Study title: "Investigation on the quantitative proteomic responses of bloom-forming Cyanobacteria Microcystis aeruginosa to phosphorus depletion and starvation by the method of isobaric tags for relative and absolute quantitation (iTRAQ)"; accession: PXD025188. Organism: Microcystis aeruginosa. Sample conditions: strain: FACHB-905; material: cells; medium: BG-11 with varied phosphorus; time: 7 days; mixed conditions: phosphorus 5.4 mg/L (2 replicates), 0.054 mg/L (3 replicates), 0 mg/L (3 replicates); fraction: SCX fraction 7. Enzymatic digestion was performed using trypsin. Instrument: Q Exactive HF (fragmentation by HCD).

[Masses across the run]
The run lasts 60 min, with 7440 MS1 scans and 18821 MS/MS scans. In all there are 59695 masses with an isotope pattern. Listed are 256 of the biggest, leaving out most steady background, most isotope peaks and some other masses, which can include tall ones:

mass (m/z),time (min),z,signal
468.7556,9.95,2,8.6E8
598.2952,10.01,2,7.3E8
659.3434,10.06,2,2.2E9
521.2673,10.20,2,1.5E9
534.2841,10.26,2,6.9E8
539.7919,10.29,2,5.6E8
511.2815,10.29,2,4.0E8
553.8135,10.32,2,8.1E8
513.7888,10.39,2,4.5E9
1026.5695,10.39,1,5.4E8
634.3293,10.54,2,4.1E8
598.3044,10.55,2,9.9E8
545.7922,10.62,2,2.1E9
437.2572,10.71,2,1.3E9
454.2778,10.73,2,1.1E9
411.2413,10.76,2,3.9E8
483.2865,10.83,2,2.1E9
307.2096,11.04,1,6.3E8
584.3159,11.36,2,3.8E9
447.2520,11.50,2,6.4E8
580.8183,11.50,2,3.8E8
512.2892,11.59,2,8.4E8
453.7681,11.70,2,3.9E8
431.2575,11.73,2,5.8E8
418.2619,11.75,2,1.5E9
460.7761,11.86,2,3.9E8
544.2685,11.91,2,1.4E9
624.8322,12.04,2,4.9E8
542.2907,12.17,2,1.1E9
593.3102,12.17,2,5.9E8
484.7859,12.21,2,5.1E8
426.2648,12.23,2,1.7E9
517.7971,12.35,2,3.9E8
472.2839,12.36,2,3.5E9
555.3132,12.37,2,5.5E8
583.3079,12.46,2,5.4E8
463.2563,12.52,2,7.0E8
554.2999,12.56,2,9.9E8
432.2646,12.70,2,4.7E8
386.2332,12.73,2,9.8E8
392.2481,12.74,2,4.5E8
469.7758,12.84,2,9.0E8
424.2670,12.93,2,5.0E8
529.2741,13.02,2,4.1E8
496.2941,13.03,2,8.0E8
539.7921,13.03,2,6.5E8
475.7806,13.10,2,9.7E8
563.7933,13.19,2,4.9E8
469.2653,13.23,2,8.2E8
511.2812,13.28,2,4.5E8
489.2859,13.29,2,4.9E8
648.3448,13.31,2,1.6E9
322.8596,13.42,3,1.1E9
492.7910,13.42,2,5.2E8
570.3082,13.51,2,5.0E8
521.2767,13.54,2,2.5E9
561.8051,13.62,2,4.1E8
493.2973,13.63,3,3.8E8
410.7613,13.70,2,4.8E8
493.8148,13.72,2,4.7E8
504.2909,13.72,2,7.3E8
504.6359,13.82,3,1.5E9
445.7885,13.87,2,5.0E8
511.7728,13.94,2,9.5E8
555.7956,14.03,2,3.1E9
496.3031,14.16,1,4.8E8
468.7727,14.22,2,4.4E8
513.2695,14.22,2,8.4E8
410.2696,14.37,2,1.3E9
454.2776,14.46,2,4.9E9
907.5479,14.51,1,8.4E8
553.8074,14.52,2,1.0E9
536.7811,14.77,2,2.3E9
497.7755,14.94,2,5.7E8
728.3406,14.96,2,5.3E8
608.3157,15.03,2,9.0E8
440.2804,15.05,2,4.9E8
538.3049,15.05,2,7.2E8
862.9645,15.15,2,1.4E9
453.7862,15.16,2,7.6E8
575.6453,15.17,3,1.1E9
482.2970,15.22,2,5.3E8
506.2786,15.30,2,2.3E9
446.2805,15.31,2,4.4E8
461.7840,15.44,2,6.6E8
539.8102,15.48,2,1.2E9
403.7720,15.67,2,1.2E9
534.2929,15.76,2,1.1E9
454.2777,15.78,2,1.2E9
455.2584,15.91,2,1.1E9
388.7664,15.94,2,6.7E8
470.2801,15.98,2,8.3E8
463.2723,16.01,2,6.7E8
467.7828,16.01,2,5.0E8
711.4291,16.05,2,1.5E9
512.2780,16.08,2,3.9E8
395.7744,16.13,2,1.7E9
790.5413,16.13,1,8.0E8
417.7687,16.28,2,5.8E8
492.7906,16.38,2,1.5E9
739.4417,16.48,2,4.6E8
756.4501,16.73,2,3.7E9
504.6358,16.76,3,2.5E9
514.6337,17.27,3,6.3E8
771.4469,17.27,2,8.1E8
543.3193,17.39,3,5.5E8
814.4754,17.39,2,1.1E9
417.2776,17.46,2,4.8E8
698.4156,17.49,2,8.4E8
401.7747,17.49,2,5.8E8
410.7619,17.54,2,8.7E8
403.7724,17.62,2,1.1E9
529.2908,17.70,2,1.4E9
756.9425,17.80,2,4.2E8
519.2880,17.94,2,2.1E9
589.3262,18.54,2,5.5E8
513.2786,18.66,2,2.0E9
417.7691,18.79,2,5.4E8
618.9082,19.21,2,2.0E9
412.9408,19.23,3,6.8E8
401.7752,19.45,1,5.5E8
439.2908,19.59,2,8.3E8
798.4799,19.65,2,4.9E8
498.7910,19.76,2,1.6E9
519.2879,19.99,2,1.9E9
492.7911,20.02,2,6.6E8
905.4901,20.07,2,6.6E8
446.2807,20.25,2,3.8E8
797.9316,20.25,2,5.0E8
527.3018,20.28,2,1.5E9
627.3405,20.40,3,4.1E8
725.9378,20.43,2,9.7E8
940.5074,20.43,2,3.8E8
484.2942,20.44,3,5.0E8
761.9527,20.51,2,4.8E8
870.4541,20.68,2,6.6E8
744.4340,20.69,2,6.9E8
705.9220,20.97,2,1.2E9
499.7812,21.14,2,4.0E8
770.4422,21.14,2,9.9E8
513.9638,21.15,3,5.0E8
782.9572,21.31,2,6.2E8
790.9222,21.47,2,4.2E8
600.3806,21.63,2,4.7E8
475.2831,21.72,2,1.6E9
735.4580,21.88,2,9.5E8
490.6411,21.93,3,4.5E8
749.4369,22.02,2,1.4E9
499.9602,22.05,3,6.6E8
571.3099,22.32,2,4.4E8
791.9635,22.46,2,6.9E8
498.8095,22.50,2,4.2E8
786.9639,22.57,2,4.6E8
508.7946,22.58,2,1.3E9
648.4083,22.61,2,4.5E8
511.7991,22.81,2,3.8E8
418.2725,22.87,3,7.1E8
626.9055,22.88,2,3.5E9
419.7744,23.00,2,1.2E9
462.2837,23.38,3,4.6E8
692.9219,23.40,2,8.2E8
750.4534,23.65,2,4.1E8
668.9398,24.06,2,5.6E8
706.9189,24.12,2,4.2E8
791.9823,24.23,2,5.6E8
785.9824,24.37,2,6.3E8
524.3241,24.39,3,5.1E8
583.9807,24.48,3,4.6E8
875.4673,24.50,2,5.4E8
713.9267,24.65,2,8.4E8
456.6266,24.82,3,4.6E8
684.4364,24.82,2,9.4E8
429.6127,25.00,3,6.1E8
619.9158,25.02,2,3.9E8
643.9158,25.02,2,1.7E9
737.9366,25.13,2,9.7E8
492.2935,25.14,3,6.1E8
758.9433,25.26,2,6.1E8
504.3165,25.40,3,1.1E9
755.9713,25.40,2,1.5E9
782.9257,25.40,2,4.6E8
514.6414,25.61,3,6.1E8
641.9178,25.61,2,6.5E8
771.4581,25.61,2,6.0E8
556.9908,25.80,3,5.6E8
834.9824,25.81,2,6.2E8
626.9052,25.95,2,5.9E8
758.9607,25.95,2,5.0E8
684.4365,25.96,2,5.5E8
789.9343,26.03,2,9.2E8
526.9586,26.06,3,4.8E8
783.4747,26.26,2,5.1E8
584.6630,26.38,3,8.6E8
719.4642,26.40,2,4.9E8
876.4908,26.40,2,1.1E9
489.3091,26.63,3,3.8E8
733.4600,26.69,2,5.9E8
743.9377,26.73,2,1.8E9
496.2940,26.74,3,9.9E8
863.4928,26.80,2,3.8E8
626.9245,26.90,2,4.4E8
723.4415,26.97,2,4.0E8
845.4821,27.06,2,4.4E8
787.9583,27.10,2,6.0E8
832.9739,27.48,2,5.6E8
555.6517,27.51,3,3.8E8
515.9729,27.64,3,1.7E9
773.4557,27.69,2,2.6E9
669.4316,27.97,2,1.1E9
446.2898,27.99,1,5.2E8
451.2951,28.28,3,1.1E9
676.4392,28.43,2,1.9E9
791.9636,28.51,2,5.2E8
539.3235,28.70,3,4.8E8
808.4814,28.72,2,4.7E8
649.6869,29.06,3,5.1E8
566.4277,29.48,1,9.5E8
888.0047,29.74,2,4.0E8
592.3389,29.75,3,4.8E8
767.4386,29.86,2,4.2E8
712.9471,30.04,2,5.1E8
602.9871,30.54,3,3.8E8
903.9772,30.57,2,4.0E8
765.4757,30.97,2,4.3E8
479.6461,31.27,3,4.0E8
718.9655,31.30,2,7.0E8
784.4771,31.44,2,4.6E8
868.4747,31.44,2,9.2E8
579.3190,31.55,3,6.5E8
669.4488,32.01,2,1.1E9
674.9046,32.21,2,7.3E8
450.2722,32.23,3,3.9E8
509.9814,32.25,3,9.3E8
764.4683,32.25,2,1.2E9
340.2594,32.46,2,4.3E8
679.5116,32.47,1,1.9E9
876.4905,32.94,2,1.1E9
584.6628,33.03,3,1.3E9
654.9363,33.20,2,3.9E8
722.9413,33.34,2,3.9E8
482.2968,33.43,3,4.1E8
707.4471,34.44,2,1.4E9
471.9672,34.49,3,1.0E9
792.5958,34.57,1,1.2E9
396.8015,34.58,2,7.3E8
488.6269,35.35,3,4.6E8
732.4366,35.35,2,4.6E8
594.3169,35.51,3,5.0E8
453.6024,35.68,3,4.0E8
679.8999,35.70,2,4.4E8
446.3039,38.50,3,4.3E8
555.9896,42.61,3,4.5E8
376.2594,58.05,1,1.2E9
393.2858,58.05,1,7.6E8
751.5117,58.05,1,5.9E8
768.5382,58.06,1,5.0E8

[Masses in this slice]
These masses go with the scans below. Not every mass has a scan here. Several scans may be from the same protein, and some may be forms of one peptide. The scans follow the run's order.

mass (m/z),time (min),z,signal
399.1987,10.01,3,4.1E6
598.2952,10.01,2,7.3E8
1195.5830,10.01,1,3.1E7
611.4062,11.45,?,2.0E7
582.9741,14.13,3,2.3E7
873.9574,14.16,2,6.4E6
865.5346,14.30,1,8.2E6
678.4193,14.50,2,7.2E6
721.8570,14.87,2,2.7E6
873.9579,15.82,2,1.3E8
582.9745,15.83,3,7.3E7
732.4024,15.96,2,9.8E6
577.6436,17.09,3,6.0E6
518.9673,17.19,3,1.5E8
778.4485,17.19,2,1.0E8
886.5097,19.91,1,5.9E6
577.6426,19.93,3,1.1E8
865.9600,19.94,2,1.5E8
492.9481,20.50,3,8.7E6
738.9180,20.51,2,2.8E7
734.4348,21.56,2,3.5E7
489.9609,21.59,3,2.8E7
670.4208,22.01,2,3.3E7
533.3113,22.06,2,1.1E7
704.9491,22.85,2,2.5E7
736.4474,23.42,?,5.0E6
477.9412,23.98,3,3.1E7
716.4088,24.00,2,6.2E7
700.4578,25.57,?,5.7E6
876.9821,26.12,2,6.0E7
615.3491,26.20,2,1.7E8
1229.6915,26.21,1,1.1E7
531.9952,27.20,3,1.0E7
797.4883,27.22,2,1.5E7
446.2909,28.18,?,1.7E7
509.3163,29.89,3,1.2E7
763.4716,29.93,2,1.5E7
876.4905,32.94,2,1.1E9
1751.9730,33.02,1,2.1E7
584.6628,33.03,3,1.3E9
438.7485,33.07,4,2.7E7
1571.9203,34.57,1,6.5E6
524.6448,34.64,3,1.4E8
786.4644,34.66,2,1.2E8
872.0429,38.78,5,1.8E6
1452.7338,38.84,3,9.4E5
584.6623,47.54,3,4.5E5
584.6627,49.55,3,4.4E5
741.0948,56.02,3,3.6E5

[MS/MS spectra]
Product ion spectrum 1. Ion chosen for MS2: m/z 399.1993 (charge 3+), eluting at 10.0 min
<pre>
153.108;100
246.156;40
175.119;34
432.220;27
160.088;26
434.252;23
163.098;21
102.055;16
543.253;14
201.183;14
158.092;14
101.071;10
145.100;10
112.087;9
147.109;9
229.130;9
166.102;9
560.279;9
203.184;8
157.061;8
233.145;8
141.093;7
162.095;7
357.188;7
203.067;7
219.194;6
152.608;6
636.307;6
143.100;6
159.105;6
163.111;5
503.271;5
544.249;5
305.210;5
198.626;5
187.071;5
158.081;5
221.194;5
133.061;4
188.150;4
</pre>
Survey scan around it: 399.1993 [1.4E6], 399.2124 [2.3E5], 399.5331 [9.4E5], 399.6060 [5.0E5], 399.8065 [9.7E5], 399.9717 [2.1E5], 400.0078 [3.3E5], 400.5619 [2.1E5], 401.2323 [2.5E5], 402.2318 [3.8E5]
Explained peaks: 175.119 -> y1 | 246.156 -> y2 | 432.220 -> y4 | 560.279 -> y5 | 434.252 -> b1 | 158.092 -> y1-NH3 | 229.130 -> y2-NH3 | 357.188 -> y3-H2O | 543.253 -> y5-NH3 | 503.271 -> b2-H2O | 101.071 -> Imm-Q | 102.055 -> Imm-E | 112.087 -> Imm-R-NH3 | 305.210 -> intact tag
ID: (itraq8)-ESDQGEAR, confident, 99%
Protein: proton-translocating NAD(P)(+) transhydrogenase (MAE_61960, B0JKG4)

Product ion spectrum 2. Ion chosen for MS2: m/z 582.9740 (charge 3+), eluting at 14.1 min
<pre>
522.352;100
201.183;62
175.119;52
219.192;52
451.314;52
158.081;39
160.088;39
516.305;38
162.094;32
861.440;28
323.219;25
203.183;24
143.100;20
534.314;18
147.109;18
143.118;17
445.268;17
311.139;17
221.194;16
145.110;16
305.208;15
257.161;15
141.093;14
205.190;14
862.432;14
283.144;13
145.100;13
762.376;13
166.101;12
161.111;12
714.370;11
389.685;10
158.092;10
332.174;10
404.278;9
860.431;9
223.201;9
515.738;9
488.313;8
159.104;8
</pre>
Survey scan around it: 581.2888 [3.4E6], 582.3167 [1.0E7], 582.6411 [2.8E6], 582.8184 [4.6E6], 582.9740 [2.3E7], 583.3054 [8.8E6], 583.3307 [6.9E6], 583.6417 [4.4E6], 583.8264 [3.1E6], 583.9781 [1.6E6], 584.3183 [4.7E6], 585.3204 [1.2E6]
Explained peaks: 451.314 -> y1 | 522.352 -> y2 | 534.314 -> b3 | 445.268 -> b2-H2O | 516.305 -> b3-H2O
ID: (itraq8)-TGAM(ox)DSGDGIAK(itraq8), probable, 90%
Protein: Photosystem II CP47 reaction center protein (psbB, B0JLU7)

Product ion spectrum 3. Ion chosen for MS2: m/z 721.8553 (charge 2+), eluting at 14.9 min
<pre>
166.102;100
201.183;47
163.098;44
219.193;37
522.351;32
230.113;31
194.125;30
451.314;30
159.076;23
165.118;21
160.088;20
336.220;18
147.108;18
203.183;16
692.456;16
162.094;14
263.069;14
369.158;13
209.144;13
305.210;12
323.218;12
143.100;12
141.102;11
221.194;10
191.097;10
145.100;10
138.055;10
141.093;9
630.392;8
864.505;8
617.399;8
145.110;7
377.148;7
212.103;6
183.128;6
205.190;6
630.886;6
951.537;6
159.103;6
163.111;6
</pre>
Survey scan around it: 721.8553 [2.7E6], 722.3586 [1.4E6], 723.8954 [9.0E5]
Against scan 2, the neutral mass is about 304.20 Da lighter. Shared peaks include scan 2's y1 and y2. Shifted by that mass: scan 2's b3 to 230.113.
Explained peaks: 451.314 -> y1 | 522.351 -> y2 | 692.456 -> y4 | 864.505 -> y6 | 951.537 -> y7 | 159.076 -> b2 | 230.113 -> b3 | 377.148 -> b4 | 212.103 -> b3-H2O | 305.210 -> intact tag
ID: TGAM(ox)DSGDGIAK(itraq8), confident, 99%
Protein: Photosystem II CP47 reaction center protein (psbB, B0JLU7)

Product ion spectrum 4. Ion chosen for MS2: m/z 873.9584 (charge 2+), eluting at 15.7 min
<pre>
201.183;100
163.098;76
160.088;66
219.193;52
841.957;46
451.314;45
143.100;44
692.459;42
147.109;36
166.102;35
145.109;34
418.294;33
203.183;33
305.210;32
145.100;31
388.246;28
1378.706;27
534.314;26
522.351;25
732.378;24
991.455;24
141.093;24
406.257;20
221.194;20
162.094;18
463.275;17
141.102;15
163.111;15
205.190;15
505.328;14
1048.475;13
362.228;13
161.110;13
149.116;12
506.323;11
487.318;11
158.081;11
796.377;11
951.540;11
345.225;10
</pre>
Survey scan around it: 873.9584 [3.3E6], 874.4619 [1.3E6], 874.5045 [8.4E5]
Same neutral mass as scan 2, in a different charge state, but 2 min later. The peaks in common include that scan's b3, y1 and y2.
Explained peaks: 451.314 -> y1 | 522.351 -> y2 | 692.459 -> y4 | 951.540 -> y7 | 406.257 -> b1 | 463.275 -> b2 | 534.314 -> b3 | 796.377 -> b5 | 505.328 -> y2-NH3 | 732.378 -> b5-CH4SO | 991.455 -> b8-CH4SO | 1048.475 -> b9-CH4SO | 506.323 -> a3 | 841.957 -> p-CH4SO++ | 305.210 -> intact tag
ID: (itraq8)-TGAM(ox)DSGDGIAK(itraq8), confident, 99%
Protein: Photosystem II CP47 reaction center protein (psbB, B0JLU7)

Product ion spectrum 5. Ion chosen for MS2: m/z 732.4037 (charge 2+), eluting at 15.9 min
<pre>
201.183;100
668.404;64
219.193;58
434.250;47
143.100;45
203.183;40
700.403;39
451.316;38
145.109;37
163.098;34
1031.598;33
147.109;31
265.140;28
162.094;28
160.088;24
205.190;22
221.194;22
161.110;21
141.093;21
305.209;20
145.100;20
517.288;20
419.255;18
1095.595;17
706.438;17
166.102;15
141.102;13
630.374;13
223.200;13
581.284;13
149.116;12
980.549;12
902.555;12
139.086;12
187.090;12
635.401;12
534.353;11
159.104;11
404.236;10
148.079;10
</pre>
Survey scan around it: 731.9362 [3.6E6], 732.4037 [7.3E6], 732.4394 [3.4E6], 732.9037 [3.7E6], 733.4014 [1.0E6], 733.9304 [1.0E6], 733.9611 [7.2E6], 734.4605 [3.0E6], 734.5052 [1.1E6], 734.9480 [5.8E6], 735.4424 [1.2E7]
Explained peaks: 451.316 -> y1 | 434.250 -> b1 | 581.284 -> b2 | 534.353 -> y2-CH4SO | 635.401 -> y3-CH4SO | 706.438 -> y4-CH4SO | 630.374 -> b3-CH4SO | 700.403 -> p-CH4SO++
ID: (itraq8)-EM(ox)IATM(ox)K(itraq8), probable, 90%
Protein: proton-translocating NAD(P)(+) transhydrogenase (MAE_61960, B0JKG4)

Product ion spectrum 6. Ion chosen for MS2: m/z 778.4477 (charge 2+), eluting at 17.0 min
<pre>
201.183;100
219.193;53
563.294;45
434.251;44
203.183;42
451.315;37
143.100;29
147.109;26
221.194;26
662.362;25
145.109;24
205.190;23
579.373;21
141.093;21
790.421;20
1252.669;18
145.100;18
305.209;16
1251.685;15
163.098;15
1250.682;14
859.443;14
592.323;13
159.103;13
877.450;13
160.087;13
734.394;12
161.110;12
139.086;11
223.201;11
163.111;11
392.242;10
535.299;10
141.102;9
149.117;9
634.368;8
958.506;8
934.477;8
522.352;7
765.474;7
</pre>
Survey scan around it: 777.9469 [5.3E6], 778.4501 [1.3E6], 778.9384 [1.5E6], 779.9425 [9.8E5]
Explained peaks: 451.315 -> y1 | 522.352 -> y2 | 579.373 -> y3 | 765.474 -> y5 | 434.251 -> b1 | 563.294 -> b2 | 662.362 -> b3 | 790.421 -> b4 | 877.450 -> b5 | 859.443 -> b5-H2O | 958.506 -> b6-H2O | 535.299 -> a2 | 634.368 -> a3 | 305.209 -> intact tag
ID: (itraq8)-EEVQSVGAK(itraq8) via the M+1 peak, confident, 99%
Protein: proton-translocating NAD(P)(+) transhydrogenase (MAE_61960, B0JKG4)

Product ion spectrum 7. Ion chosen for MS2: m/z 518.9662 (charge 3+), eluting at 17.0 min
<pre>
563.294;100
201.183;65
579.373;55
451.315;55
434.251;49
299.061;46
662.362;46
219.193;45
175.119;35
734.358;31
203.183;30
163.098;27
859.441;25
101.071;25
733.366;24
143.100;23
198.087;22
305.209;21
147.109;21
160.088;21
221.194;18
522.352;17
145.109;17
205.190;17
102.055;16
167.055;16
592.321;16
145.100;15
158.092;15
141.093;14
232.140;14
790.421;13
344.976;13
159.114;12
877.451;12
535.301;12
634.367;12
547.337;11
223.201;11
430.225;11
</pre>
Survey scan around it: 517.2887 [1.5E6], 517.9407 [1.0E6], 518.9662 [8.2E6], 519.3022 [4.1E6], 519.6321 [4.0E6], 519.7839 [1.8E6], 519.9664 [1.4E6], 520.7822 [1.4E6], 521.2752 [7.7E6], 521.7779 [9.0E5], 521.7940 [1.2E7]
Explained peaks: 451.315 -> y1 | 522.352 -> y2 | 579.373 -> y3 | 434.251 -> b1 | 563.294 -> b2 | 662.362 -> b3 | 790.421 -> b4 | 877.451 -> b5 | 859.441 -> b5-H2O | 535.301 -> a2 | 634.367 -> a3 | 101.071 -> Imm-Q | 102.055 -> Imm-E | 305.209 -> intact tag
ID: (itraq8)-EEVQSVGAK(itraq8), confident, 99%
Protein: proton-translocating NAD(P)(+) transhydrogenase (MAE_61960, B0JKG4)

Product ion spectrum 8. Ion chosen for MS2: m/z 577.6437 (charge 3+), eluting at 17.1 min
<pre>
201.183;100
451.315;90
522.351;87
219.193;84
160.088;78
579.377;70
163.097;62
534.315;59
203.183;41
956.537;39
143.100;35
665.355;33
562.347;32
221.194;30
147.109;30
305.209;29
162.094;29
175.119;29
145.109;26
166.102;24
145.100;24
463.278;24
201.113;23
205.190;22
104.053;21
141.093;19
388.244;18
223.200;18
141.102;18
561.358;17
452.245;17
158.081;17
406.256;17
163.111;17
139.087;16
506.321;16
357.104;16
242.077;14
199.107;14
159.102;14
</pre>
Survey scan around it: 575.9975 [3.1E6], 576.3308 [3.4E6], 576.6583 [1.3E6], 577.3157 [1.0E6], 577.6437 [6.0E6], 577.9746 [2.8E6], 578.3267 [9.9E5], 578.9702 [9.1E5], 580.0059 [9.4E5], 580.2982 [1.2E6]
Relative to scan 2, the neutral mass is about 15.99 Da lighter. The peaks in common include scan 2's b3, y1 and y2.
Explained peaks: 451.315 -> y1 | 522.351 -> y2 | 406.256 -> b1 | 463.278 -> b2 | 534.315 -> b3 | 665.355 -> b4 | 506.321 -> a3 | 104.053 -> Imm-M | 305.209 -> intact tag
ID: (itraq8)-TGAMDSGDGIAK(itraq8), confident, 99%
Protein: Photosystem II CP47 reaction center protein (psbB, B0JLU7)

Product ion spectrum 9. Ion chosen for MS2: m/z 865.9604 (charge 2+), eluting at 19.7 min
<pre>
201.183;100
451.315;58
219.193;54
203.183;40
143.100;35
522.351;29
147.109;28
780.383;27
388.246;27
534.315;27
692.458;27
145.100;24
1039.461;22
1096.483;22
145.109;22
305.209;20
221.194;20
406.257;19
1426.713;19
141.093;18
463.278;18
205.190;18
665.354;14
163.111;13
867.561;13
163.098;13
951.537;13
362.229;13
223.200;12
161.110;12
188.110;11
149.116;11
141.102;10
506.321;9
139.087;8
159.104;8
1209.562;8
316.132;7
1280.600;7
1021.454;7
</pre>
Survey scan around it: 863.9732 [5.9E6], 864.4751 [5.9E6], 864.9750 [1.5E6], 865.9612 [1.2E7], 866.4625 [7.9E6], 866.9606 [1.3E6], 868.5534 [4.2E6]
The same neutral mass as scan 8, in a different charge state, but 3 min later. The peaks in common include scan 8's b1, b2, b3, b4, y1 and y2.
Explained peaks: 451.315 -> y1 | 522.351 -> y2 | 692.458 -> y4 | 951.537 -> y7 | 406.257 -> b1 | 463.278 -> b2 | 534.315 -> b3 | 665.354 -> b4 | 780.383 -> b5 | 1039.461 -> b8 | 1096.483 -> b9 | 1209.562 -> b10 | 1280.600 -> b11 | 1021.454 -> b8-H2O | 506.321 -> a3 | 305.209 -> intact tag
ID: (itraq8)-TGAMDSGDGIAK(itraq8), confident, 99%
Protein: Photosystem II CP47 reaction center protein (psbB, B0JLU7)

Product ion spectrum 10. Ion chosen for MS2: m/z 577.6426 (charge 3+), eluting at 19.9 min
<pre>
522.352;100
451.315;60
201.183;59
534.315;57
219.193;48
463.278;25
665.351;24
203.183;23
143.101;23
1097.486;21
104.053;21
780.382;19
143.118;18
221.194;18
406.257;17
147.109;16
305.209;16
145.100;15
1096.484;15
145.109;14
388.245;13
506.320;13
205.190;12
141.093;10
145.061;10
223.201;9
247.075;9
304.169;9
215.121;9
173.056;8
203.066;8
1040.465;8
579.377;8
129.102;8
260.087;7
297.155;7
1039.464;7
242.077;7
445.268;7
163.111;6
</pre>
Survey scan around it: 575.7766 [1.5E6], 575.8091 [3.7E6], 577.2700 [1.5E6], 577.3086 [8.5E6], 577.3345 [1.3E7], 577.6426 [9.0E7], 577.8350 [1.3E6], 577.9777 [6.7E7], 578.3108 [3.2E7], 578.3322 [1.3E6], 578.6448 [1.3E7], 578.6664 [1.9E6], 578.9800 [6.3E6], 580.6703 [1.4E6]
The same neutral mass as scan 9, at another charge and at about the same time. The peaks in common include scan 9's b2, b3, b4, b5, b8, b9, y1 and y2.
Explained peaks: 451.315 -> y1 | 522.352 -> y2 | 406.257 -> b1 | 463.278 -> b2 | 534.315 -> b3 | 665.351 -> b4 | 780.382 -> b5 | 1039.464 -> b8 | 1096.484 -> b9 | 445.268 -> b2-H2O | 506.320 -> a3 | 145.061 -> internal-SG | 173.056 -> internal-GD | 203.066 -> internal-DS | 242.077 -> internal-DSG-H2O | 247.075 -> internal-MD | 260.087 -> internal-DSG | 104.053 -> Imm-M | 305.209 -> intact tag | 1040.465 -> b8 iso1
ID: (itraq8)-TGAMDSGDGIAK(itraq8), confident, 99%
Protein: Photosystem II CP47 reaction center protein (psbB, B0JLU7)

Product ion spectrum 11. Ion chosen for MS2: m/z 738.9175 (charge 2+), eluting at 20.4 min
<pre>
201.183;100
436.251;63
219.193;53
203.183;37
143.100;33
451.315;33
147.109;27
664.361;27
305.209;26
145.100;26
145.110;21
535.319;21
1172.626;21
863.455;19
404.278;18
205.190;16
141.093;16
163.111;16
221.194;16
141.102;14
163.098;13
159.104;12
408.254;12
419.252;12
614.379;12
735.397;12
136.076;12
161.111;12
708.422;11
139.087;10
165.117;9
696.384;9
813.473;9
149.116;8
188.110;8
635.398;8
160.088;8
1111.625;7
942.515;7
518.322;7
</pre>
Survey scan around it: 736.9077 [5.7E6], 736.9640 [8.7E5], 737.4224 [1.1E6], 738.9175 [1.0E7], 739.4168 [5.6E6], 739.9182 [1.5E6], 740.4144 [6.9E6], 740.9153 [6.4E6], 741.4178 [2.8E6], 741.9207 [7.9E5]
Explained peaks: 451.315 -> y1 | 614.379 -> y2 | 813.473 -> y4 | 942.515 -> y5 | 436.251 -> b1 | 535.319 -> b2 | 664.361 -> b3 | 735.397 -> b4 | 863.455 -> b5 | 408.254 -> a1 | 136.076 -> Imm-Y | 305.209 -> intact tag
ID: (itraq8)-MVEAQYK(itraq8), confident, 99%
Protein: Porin type major outer membrane protein (MAE_27990, B0JJH9)

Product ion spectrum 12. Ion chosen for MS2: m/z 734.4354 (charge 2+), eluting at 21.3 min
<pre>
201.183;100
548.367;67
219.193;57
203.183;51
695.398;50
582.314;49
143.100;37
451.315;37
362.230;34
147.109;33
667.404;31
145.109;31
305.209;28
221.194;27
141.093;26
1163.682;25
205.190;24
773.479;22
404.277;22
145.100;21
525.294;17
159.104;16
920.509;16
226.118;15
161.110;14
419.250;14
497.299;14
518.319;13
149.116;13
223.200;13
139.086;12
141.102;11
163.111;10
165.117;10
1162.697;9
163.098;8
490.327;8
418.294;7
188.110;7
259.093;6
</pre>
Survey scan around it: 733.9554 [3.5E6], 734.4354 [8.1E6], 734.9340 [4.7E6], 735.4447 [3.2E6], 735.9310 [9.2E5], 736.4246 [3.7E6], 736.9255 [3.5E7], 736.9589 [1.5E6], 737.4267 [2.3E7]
Explained peaks: 451.315 -> y1 | 548.367 -> y2 | 773.479 -> y4 | 362.230 -> b1 | 525.294 -> b2 | 582.314 -> b3 | 695.398 -> b4 | 920.509 -> b6 | 497.299 -> a2 | 667.404 -> a4 | 305.209 -> intact tag
ID: (itraq8)-GYGLPQPK(itraq8), probable, 85% or something else, unlikely, 15%
Protein: Uncharacterized AAA domain-containing protein ycf46 (MAE_26800, B0JIK4)

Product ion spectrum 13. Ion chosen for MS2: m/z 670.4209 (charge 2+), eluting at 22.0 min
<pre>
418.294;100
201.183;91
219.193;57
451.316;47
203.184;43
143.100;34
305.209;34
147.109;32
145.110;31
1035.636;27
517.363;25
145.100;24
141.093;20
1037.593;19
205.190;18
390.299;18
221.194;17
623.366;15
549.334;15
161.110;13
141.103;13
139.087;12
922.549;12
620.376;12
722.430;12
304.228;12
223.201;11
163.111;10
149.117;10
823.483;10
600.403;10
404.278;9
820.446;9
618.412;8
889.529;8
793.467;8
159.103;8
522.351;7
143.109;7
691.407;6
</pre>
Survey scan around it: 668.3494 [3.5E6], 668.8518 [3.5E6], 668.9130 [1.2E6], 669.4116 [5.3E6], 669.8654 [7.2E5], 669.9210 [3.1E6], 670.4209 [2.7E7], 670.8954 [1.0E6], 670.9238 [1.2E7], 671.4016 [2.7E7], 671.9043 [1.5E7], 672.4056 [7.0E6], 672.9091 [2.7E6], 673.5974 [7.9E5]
Explained peaks: 451.316 -> y1 | 623.366 -> y3 | 722.430 -> y4 | 823.483 -> y5 | 922.549 -> y6 | 418.294 -> b1 | 517.363 -> b2 | 618.412 -> b3 | 889.529 -> b6 | 600.403 -> b3-H2O | 390.299 -> a1 | 305.209 -> intact tag
ID: (itraq8)-LVTVGDK(itraq8), likely, 80% or something else, unlikely, 20%
Protein: RuBisCO accumulation factor 1 (raf1, B0JQM2), if the peptide is right

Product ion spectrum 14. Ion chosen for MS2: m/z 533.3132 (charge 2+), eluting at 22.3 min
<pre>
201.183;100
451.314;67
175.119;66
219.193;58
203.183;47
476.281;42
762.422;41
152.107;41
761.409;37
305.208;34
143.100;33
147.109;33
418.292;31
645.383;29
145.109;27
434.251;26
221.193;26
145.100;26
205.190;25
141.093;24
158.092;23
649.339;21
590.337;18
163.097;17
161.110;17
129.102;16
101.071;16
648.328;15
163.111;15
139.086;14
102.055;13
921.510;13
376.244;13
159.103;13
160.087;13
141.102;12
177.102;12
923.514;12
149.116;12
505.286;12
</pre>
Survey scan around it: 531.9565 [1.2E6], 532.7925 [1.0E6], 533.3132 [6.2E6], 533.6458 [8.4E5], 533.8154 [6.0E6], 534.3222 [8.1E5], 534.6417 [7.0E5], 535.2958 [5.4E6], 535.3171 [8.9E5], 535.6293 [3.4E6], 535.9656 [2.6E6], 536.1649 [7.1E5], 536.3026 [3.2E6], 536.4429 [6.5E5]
Explained peaks: -
ID: unidentified

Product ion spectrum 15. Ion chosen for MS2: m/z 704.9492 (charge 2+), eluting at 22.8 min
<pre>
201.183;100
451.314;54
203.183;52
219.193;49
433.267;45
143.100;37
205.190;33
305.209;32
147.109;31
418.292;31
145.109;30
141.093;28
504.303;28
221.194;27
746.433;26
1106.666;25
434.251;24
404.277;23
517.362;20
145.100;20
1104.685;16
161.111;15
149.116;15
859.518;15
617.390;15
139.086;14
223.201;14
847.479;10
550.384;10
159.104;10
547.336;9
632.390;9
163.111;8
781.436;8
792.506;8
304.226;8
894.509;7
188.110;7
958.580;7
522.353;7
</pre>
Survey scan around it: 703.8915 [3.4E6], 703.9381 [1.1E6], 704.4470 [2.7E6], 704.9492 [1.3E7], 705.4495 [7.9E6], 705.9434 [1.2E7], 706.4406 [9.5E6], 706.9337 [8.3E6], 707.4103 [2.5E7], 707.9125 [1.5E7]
Explained peaks: 451.314 -> y1 | 550.384 -> y2 | 792.506 -> y4 | 433.267 -> b1 | 504.303 -> b2 | 617.390 -> b3 | 746.433 -> b4 | 859.518 -> b5 | 958.580 -> b6 | 305.209 -> intact tag
ID: (itraq8)-QALELVK(itraq8), confident, 99%
Protein: DUF697 domain-containing protein (MAE_47990, B0JVM8)

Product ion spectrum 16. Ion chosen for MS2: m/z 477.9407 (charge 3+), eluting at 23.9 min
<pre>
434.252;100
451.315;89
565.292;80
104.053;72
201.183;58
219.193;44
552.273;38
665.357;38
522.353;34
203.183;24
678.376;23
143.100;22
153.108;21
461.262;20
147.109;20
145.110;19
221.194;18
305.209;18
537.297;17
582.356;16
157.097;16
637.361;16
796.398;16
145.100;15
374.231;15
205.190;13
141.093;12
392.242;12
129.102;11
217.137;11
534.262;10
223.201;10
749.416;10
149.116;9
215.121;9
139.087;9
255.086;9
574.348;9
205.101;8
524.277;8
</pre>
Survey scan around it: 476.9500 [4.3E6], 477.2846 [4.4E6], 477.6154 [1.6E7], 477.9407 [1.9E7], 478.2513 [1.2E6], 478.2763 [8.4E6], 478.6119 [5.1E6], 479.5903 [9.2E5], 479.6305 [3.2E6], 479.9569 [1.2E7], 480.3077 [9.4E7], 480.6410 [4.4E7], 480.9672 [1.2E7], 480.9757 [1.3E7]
Explained peaks: 451.315 -> y1 | 582.356 -> y2 | 434.252 -> b1 | 565.292 -> b2 | 678.376 -> b3 | 749.416 -> b4 | 537.297 -> a2 | 104.053 -> Imm-M | 305.209 -> intact tag
ID: (itraq8)-EMIATMK(itraq8), confident, 99%
Protein: proton-translocating NAD(P)(+) transhydrogenase (MAE_61960, B0JKG4)

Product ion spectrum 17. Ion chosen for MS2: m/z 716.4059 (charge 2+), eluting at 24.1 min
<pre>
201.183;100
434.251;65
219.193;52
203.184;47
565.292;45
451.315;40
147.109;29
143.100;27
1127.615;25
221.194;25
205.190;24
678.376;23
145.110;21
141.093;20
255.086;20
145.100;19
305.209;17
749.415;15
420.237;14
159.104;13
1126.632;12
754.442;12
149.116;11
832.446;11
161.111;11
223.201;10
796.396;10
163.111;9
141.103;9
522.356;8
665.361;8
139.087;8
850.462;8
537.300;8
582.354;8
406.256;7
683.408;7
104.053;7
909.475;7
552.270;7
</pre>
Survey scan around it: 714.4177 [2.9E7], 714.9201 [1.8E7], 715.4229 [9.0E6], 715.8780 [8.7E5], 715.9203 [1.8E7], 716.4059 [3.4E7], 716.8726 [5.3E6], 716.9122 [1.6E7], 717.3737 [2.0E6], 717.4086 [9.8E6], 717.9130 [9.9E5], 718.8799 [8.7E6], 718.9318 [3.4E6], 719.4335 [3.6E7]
The same neutral mass as scan 16, in a different charge state and at about the same time. The peaks in common include that scan's b1, b2, b3, b4, y1 and y2.
Explained peaks: 451.315 -> y1 | 582.354 -> y2 | 683.408 -> y3 | 754.442 -> y4 | 434.251 -> b1 | 565.292 -> b2 | 678.376 -> b3 | 749.415 -> b4 | 850.462 -> b5 | 832.446 -> b5-H2O | 406.256 -> a1 | 537.300 -> a2 | 104.053 -> Imm-M | 305.209 -> intact tag
ID: (itraq8)-EMIATMK(itraq8), confident, 99%
Protein: proton-translocating NAD(P)(+) transhydrogenase (MAE_61960, B0JKG4)

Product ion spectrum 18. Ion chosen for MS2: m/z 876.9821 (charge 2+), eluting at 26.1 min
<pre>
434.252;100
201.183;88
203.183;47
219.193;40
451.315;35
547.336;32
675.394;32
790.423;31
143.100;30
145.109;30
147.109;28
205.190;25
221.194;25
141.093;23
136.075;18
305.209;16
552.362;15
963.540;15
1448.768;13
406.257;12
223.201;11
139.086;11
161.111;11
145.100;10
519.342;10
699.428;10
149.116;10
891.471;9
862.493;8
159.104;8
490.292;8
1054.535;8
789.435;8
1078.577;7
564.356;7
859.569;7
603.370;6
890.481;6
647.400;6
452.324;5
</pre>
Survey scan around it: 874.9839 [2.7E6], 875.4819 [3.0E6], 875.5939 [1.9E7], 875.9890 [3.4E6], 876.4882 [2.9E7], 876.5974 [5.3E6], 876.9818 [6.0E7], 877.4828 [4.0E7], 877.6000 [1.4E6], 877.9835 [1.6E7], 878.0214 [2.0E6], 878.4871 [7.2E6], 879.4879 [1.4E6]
Explained peaks: -
ID: no confident match

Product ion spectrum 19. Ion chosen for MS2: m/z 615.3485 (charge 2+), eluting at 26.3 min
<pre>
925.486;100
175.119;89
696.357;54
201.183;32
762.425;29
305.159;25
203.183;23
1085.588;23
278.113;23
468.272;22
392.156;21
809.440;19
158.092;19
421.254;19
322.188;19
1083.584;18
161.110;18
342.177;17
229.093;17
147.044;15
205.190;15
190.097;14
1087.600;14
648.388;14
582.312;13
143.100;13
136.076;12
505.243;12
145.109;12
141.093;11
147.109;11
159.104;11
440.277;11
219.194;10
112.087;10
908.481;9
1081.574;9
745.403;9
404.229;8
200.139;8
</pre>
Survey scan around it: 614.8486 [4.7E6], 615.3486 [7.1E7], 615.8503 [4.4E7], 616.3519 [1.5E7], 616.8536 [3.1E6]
Explained peaks: 175.119 -> y1 | 322.188 -> y2 | 421.254 -> y3 | 648.388 -> y5 | 762.425 -> y6 | 468.272 -> b1 | 582.312 -> b2 | 696.357 -> b3 | 809.440 -> b4 | 158.092 -> y1-NH3 | 305.159 -> y2-NH3 | 404.229 -> y3-NH3 | 745.403 -> y6-NH3 | 440.277 -> a1 | 229.093 -> internal-NN | 342.177 -> internal-NNI | 112.087 -> Imm-R-NH3 | 136.076 -> Imm-Y
ID: (itraq8)-YNNIVFR, probable, 90%
Protein: Porin type major outer membrane protein (MAE_27990, B0JJH9)

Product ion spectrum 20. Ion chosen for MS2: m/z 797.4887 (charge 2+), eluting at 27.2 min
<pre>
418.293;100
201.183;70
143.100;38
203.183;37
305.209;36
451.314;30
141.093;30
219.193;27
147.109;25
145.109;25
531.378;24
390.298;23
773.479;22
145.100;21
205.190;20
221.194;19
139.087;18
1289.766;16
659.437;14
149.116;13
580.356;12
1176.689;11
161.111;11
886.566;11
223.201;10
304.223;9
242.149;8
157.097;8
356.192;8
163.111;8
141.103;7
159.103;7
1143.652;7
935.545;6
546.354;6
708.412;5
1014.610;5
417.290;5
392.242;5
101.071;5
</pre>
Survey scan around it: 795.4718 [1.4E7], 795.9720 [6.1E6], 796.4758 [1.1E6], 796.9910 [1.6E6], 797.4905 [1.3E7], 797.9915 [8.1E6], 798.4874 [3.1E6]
Explained peaks: 451.314 -> y1 | 580.356 -> y2 | 708.412 -> y3 | 935.545 -> y5 | 1176.689 -> y7 | 418.293 -> b1 | 531.378 -> b2 | 659.437 -> b3 | 773.479 -> b4 | 886.566 -> b5 | 1014.610 -> b6 | 1143.652 -> b7 | 390.298 -> a1 | 356.192 -> internal-IQN | 101.071 -> Imm-Q | 305.209 -> intact tag
ID: (itraq8)-IIQNLQEK(itraq8), confident, 99%
Protein: ATP-dependent DNA helicase (pcrA, B0JUH2)

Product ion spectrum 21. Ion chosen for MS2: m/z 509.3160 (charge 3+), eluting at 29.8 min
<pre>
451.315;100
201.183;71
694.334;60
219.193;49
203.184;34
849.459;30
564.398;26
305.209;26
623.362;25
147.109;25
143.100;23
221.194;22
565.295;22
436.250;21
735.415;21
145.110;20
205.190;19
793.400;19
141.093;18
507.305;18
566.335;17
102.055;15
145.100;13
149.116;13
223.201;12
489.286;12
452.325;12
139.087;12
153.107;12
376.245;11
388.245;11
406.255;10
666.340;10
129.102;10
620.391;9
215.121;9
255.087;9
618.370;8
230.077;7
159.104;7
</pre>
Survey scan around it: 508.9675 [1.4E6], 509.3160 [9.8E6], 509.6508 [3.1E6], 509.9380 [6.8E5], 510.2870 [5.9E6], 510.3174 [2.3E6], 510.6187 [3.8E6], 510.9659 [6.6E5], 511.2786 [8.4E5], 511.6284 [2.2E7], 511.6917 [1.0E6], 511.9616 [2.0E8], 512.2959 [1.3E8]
Explained peaks: 451.315 -> y1 | 564.398 -> y2 | 406.255 -> b1 | 507.305 -> b2 | 620.391 -> b3 | 735.415 -> b4 | 849.459 -> b5 | 305.209 -> intact tag
ID: (itraq8)-TTIDNLLK(itraq8), confident, 99%
Protein: ATP-dependent DNA helicase (pcrA, B0JUH2)

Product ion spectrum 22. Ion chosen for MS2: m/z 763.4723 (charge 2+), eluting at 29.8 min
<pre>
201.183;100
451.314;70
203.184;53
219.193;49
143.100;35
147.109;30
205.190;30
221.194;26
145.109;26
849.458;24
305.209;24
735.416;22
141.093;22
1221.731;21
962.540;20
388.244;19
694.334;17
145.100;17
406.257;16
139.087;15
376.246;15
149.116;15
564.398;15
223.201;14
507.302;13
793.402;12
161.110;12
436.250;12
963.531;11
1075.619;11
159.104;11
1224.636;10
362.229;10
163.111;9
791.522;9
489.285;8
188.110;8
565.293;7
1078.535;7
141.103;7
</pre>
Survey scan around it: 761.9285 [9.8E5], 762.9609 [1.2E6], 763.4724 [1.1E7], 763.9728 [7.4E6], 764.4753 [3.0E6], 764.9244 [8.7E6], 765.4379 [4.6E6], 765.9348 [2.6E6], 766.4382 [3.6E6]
Same neutral mass as scan 21, in a different charge state and at about the same time. The peaks in common include scan 21's b1, b2, b4, b5, y1 and y2.
Explained peaks: 451.314 -> y1 | 564.398 -> y2 | 791.522 -> y4 | 406.257 -> b1 | 507.302 -> b2 | 735.416 -> b4 | 849.458 -> b5 | 962.540 -> b6 | 1075.619 -> b7 | 305.209 -> intact tag
ID: (itraq8)-TTIDNLLK(itraq8), confident, 99%
Protein: ATP-dependent DNA helicase (pcrA, B0JUH2)

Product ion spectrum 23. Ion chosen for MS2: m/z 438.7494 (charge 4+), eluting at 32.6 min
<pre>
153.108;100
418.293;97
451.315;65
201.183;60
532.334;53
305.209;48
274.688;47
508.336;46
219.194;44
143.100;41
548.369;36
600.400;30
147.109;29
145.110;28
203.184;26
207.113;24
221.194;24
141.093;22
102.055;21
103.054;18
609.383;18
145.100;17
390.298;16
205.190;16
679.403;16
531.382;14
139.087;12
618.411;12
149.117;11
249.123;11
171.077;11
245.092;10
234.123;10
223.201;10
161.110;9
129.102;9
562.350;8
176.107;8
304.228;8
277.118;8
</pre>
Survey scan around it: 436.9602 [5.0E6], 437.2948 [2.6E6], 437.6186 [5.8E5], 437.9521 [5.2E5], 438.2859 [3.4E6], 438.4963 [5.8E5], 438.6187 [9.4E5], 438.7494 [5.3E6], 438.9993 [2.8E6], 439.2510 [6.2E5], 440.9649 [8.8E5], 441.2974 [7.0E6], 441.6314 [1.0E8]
Explained peaks: 451.315 -> y1 | 508.336 -> y2 | 609.383 -> y3 | 418.293 -> b1 | 532.334 -> b2 | 679.403 -> b3 | 390.298 -> a1 | 102.055 -> Imm-E | 305.209 -> intact tag
ID: (itraq8)-LNFETSFTGK(itraq8), confident, 99%
Protein: Porin type major outer membrane protein (MAE_27990, B0JJH9)

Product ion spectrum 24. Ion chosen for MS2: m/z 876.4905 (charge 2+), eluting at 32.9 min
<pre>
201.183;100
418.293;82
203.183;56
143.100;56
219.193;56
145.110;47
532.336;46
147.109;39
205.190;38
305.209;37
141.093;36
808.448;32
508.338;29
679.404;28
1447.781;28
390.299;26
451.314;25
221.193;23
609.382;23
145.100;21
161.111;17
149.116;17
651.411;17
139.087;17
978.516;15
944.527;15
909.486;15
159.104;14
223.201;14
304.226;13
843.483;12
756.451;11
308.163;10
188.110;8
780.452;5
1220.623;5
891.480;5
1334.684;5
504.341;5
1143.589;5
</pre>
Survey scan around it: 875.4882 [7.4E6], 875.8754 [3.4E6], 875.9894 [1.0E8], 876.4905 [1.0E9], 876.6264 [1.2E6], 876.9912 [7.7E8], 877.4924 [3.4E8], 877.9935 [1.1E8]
Same neutral mass as scan 23, in a different charge state and at about the same time. Shared peaks include that scan's b1, b2, b3, y1, y2 and y3.
Explained peaks: 451.314 -> y1 | 508.338 -> y2 | 609.382 -> y3 | 756.451 -> y4 | 843.483 -> y5 | 944.527 -> y6 | 1220.623 -> y8 | 1334.684 -> y9 | 418.293 -> b1 | 532.336 -> b2 | 679.404 -> b3 | 808.448 -> b4 | 909.486 -> b5 | 1143.589 -> b7 | 891.480 -> b5-H2O | 978.516 -> b6-H2O | 390.299 -> a1 | 504.341 -> a2 | 651.411 -> a3 | 780.452 -> a4 | 305.209 -> intact tag
ID: (itraq8)-LNFETSFTGK(itraq8), confident, 99%
Protein: Porin type major outer membrane protein (MAE_27990, B0JJH9)

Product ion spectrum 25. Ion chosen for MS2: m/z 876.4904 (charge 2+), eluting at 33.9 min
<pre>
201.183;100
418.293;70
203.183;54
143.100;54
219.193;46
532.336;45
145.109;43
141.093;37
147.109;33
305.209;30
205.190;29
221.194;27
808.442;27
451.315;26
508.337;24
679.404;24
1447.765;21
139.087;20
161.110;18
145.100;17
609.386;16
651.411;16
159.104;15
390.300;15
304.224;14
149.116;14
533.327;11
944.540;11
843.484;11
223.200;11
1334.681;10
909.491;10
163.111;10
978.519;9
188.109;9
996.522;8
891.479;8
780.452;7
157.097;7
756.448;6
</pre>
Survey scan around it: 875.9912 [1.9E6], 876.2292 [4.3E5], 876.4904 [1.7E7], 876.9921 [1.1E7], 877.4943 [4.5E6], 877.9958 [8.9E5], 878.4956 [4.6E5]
The same precursor as scan 24. Shared peaks include that scan's b5, y1, y2, y3, y4, y5, y6 and y9.
Explained peaks: 451.315 -> y1 | 508.337 -> y2 | 609.386 -> y3 | 756.448 -> y4 | 843.484 -> y5 | 944.540 -> y6 | 1334.681 -> y9 | 418.293 -> b1 | 532.336 -> b2 | 679.404 -> b3 | 808.442 -> b4 | 909.491 -> b5 | 996.522 -> b6 | 891.479 -> b5-H2O | 978.519 -> b6-H2O | 390.300 -> a1 | 651.411 -> a3 | 780.452 -> a4 | 305.209 -> intact tag
ID: (itraq8)-LNFETSFTGK(itraq8), confident, 99%
Protein: Porin type major outer membrane protein (MAE_27990, B0JJH9)

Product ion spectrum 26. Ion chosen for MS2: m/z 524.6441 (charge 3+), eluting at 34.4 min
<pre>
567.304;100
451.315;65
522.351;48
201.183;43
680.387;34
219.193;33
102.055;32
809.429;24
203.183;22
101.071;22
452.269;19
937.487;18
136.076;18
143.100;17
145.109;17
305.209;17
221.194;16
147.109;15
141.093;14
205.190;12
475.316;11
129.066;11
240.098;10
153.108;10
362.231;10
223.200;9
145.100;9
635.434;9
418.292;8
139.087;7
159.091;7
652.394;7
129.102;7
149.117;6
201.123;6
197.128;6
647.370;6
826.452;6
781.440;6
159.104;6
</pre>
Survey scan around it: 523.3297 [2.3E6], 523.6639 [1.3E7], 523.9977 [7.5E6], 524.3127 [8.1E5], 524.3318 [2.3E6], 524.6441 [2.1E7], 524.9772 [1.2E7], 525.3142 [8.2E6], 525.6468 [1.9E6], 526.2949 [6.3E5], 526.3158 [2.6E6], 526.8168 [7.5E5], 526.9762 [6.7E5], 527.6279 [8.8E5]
Explained peaks: 451.315 -> y1 | 522.351 -> y2 | 635.434 -> y3 | 567.304 -> b2 | 680.387 -> b3 | 809.429 -> b4 | 937.487 -> b5 | 652.394 -> a3 | 101.071 -> Imm-Q | 102.055 -> Imm-E | 305.209 -> intact tag
ID: (itraq8)-FDLEQLAK(itraq8), confident, 99%
Protein: Uncharacterized AAA domain-containing protein ycf46 (MAE_26800, B0JIK4)

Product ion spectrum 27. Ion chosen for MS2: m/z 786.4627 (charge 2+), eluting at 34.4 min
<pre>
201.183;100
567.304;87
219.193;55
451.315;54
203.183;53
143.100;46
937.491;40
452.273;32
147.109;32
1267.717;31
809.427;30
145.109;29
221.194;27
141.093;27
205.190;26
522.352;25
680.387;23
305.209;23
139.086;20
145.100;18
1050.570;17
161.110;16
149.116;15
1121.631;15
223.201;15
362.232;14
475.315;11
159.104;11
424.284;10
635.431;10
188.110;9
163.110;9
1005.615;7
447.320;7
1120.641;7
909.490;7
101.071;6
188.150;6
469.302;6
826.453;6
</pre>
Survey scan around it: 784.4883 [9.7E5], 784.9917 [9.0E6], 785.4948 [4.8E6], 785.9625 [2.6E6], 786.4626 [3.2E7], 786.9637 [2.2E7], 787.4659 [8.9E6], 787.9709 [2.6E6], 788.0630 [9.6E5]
Same neutral mass as scan 26, in a different charge state and at about the same time. The peaks in common include that scan's b2, b3, b4, b5, y1, y2 and y3.
Explained peaks: 451.315 -> y1 | 522.352 -> y2 | 635.431 -> y3 | 1005.615 -> y6 | 1120.641 -> y7 | 452.273 -> b1 | 567.304 -> b2 | 680.387 -> b3 | 809.427 -> b4 | 937.491 -> b5 | 1050.570 -> b6 | 424.284 -> a1 | 909.490 -> a5 | 101.071 -> Imm-Q | 305.209 -> intact tag
ID: (itraq8)-FDLEQLAK(itraq8), confident, 99%
Protein: Uncharacterized AAA domain-containing protein ycf46 (MAE_26800, B0JIK4)

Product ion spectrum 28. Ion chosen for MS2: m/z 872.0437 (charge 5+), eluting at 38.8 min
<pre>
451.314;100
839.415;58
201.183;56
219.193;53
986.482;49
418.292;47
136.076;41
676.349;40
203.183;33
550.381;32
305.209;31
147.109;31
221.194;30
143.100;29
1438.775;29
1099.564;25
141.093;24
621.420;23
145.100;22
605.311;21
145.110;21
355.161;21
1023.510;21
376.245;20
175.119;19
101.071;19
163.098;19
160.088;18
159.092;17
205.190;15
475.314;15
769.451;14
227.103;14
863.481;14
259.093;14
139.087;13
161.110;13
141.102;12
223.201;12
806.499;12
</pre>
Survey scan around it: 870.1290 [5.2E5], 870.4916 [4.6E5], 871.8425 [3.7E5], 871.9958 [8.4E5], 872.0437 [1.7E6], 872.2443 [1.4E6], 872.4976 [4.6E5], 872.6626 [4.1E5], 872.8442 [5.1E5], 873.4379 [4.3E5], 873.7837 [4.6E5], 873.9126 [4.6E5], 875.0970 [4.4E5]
Explained peaks: 451.314 -> y1 | 550.381 -> y2 | 621.420 -> y3 | 806.499 -> y5 | 605.311 -> b3 | 676.349 -> b4 | 839.415 -> b5 | 986.482 -> b6 | 1099.564 -> b7 | 355.161 -> internal-PEQ | 101.071 -> Imm-Q | 136.076 -> Imm-Y | 159.092 -> Imm-W | 305.209 -> intact tag
ID: (itraq8)-GQDAYFLQTNGTLPEQMEPDRPLIWNNN(deam)GQAVK(itraq8) via the M+2 peak, possible, 40% or (itraq8)-GQDAYFLQTN(deam)GTLPEQMEPDRPLIWNNNGQAVK(itraq8) via the M+2 peak, unlikely, 35% or something else, unlikely, 25%
Protein: Putative peptidase (MAE_10320, B0JRV4), if the peptide is right

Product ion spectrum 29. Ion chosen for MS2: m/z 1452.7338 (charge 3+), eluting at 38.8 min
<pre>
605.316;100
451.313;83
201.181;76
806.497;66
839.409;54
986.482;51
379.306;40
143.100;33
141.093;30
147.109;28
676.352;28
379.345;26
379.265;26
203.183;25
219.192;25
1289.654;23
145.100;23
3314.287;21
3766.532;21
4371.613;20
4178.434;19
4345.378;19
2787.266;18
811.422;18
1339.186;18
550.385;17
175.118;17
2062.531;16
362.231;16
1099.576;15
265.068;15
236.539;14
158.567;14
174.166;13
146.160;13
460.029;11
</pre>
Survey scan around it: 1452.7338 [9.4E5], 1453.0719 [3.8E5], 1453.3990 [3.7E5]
Explained peaks: 451.313 -> y1 | 550.385 -> y2 | 806.497 -> y5 | 362.231 -> b1 | 605.316 -> b3 | 676.352 -> b4 | 839.409 -> b5 | 986.482 -> b6 | 811.422 -> a5
ID: (itraq8)-GQDAYFLQTNGTLPEQMEPDRPLIWNNN(deam)GQAVK(itraq8) via the M+2 peak, likely, 65% or (itraq8)-GQDAYFLQTN(deam)GTLPEQMEPDRPLIWNNNGQAVK(itraq8) via the M+2 peak, unlikely, 15% or something else, unlikely, 20%
Protein: Putative peptidase (MAE_10320, B0JRV4)

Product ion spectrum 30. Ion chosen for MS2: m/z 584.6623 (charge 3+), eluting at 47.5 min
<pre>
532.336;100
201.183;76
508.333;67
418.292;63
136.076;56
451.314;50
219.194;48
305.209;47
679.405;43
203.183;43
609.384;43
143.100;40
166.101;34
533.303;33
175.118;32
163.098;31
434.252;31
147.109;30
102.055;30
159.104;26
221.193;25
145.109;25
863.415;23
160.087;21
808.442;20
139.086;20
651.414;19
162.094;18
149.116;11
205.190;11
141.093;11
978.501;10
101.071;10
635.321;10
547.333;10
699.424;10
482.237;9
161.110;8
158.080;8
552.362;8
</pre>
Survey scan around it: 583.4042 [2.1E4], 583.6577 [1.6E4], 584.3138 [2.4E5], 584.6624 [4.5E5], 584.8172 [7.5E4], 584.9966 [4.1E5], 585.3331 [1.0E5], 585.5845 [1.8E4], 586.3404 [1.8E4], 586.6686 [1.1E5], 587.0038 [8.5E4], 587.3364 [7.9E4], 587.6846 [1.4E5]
The same neutral mass as scan 25, in a different charge state, but 14 min later. The peaks in common include that scan's b1, b2, b3, b4, y1, y2 and y3.
Explained peaks: 451.314 -> y1 | 508.333 -> y2 | 609.384 -> y3 | 418.292 -> b1 | 532.336 -> b2 | 679.405 -> b3 | 808.442 -> b4 | 978.501 -> b6-H2O | 651.414 -> a3 | 102.055 -> Imm-E | 305.209 -> intact tag
ID: (itraq8)-LNFETSFTGK(itraq8), confident, 99%
Protein: Porin type major outer membrane protein (MAE_27990, B0JJH9)

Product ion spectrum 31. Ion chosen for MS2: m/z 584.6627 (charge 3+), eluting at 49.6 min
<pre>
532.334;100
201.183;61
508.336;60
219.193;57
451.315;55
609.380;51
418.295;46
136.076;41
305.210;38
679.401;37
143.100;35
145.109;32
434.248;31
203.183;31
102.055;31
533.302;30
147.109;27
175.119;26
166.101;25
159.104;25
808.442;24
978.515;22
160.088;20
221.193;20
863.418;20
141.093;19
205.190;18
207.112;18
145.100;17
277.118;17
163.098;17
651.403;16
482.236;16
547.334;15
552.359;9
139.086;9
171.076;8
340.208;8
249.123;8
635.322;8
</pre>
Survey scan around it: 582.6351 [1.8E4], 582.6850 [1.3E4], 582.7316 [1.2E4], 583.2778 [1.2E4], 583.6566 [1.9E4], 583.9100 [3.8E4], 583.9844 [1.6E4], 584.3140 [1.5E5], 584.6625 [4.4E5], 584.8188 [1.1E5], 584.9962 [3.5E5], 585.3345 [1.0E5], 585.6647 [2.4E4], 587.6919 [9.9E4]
The same neutral mass as scan 25, at another charge, but 16 min later. Shared peaks include that scan's b1, b2, b3, b4, y1, y2 and y3.
Explained peaks: 451.315 -> y1 | 508.336 -> y2 | 609.380 -> y3 | 418.295 -> b1 | 532.334 -> b2 | 679.401 -> b3 | 808.442 -> b4 | 978.515 -> b6-H2O | 651.403 -> a3 | 102.055 -> Imm-E | 305.210 -> intact tag
ID: (itraq8)-LNFETSFTGK(itraq8), confident, 99%
Protein: Porin type major outer membrane protein (MAE_27990, B0JJH9)

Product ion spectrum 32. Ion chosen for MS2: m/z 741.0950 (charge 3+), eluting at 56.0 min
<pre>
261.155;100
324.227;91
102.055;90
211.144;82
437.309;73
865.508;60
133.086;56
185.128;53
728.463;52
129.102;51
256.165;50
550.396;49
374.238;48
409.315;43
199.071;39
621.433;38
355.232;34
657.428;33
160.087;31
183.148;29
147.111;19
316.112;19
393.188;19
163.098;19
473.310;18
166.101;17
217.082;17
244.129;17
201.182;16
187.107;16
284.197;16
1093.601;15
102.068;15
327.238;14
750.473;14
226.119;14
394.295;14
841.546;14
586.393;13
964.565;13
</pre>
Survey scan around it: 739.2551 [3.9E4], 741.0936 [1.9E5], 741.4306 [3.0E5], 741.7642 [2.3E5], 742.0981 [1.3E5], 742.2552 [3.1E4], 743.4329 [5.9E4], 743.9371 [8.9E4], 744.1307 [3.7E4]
Explained peaks: -
ID: no peptide assigned

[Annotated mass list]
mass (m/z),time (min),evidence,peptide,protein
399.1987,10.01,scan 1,(itraq8)-ESDQGEAR,proton-translocating NAD(P)(+) transhydrogenase (B0JKG4)
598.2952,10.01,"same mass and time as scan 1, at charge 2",(itraq8)-ESDQGEAR,proton-translocating NAD(P)(+) transhydrogenase (B0JKG4)
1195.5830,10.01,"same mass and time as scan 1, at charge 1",(itraq8)-ESDQGEAR,proton-translocating NAD(P)(+) transhydrogenase (B0JKG4)
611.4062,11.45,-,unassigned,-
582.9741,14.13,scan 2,(itraq8)-TGAM(ox)DSGDGIAK(itraq8),psbB
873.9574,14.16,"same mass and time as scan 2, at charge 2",(itraq8)-TGAM(ox)DSGDGIAK(itraq8),psbB
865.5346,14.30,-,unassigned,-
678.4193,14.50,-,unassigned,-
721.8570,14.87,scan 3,TGAM(ox)DSGDGIAK(itraq8),psbB
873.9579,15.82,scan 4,(itraq8)-TGAM(ox)DSGDGIAK(itraq8),psbB
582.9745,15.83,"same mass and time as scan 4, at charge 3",(itraq8)-TGAM(ox)DSGDGIAK(itraq8),psbB
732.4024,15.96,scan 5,(itraq8)-EM(ox)IATM(ox)K(itraq8),proton-translocating NAD(P)(+) transhydrogenase (B0JKG4)
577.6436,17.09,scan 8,(itraq8)-TGAMDSGDGIAK(itraq8),psbB
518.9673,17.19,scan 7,(itraq8)-EEVQSVGAK(itraq8),proton-translocating NAD(P)(+) transhydrogenase (B0JKG4)
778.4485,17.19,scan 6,(itraq8)-EEVQSVGAK(itraq8) via the M+1 peak,proton-translocating NAD(P)(+) transhydrogenase (B0JKG4)
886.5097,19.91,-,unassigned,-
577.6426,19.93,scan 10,(itraq8)-TGAMDSGDGIAK(itraq8),psbB
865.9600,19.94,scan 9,(itraq8)-TGAMDSGDGIAK(itraq8),psbB
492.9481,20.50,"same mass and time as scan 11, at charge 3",(itraq8)-MVEAQYK(itraq8),Porin type major outer membrane protein (B0JJH9)
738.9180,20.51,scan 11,(itraq8)-MVEAQYK(itraq8),Porin type major outer membrane protein (B0JJH9)
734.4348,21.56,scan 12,(itraq8)-GYGLPQPK(itraq8),Uncharacterized AAA domain-containing protein ycf46 (B0JIK4)
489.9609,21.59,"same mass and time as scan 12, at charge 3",(itraq8)-GYGLPQPK(itraq8),Uncharacterized AAA domain-containing protein ycf46 (B0JIK4)
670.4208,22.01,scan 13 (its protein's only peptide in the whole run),(itraq8)-LVTVGDK(itraq8) (uncertain),"raf1, if the peptide is right (rests on one peptide)"
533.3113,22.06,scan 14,unassigned,-
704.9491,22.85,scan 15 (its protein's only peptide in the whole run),(itraq8)-QALELVK(itraq8),DUF697 domain-containing protein (B0JVM8) (rests on one peptide)
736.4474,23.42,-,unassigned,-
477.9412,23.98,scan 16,(itraq8)-EMIATMK(itraq8),proton-translocating NAD(P)(+) transhydrogenase (B0JKG4)
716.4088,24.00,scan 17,(itraq8)-EMIATMK(itraq8),proton-translocating NAD(P)(+) transhydrogenase (B0JKG4)
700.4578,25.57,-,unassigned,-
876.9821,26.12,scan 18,unassigned,-
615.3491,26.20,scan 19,(itraq8)-YNNIVFR,Porin type major outer membrane protein (B0JJH9)
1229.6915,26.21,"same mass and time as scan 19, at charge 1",(itraq8)-YNNIVFR,Porin type major outer membrane protein (B0JJH9)
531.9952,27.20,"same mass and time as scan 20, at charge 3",(itraq8)-IIQNLQEK(itraq8),pcrA
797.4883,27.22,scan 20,(itraq8)-IIQNLQEK(itraq8),pcrA
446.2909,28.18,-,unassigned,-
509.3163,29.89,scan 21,(itraq8)-TTIDNLLK(itraq8),pcrA
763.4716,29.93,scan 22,(itraq8)-TTIDNLLK(itraq8),pcrA
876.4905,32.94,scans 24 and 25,(itraq8)-LNFETSFTGK(itraq8),Porin type major outer membrane protein (B0JJH9)
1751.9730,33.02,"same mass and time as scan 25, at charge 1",(itraq8)-LNFETSFTGK(itraq8),Porin type major outer membrane protein (B0JJH9)
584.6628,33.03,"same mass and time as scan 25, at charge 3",(itraq8)-LNFETSFTGK(itraq8),Porin type major outer membrane protein (B0JJH9)
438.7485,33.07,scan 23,(itraq8)-LNFETSFTGK(itraq8),Porin type major outer membrane protein (B0JJH9)
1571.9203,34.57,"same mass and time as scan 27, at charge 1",(itraq8)-FDLEQLAK(itraq8),Uncharacterized AAA domain-containing protein ycf46 (B0JIK4)
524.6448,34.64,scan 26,(itraq8)-FDLEQLAK(itraq8),Uncharacterized AAA domain-containing protein ycf46 (B0JIK4)
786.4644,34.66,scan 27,(itraq8)-FDLEQLAK(itraq8),Uncharacterized AAA domain-containing protein ycf46 (B0JIK4)
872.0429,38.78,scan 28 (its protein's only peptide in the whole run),(itraq8)-GQDAYFLQTNGTLPEQMEPDRPLIWNNN(deam)GQAVK(itraq8) via the M+2 peak (only a guess),"Putative peptidase (B0JRV4), if the peptide is right (rests on one peptide)"
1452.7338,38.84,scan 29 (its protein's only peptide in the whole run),(itraq8)-GQDAYFLQTNGTLPEQMEPDRPLIWNNN(deam)GQAVK(itraq8) via the M+2 peak (uncertain),Putative peptidase (B0JRV4) (rests on one peptide)
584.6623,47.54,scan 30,(itraq8)-LNFETSFTGK(itraq8),Porin type major outer membrane protein (B0JJH9)
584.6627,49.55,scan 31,(itraq8)-LNFETSFTGK(itraq8),Porin type major outer membrane protein (B0JJH9)
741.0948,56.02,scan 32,unassigned,-

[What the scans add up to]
- Scans 1, 5, 6, 7, 16 and 17: 3 peptides of proton-translocating NAD(P)(+) transhydrogenase (MAE_61960, B0JKG4). These scans cover residues 8-15, 204-212 and 272-278 of its 382 residues.
- Scans 11, 19, 23, 24, 25, 30 and 31: 3 peptides of Porin type major outer membrane protein (MAE_27990, B0JJH9). These scans cover residues 231-240, 333-339 and 517-523 of its 560 residues.
- Scans 12, 26 and 27: 2 peptides of Uncharacterized AAA domain-containing protein ycf46 (MAE_26800, B0JIK4). These scans cover residues 254-261 and 419-426 of its 503 residues.
- Scans 20, 21 and 22: 2 peptides of ATP-dependent DNA helicase (pcrA, B0JUH2). These scans cover residues 479-486 and 522-529 of its 773 residues.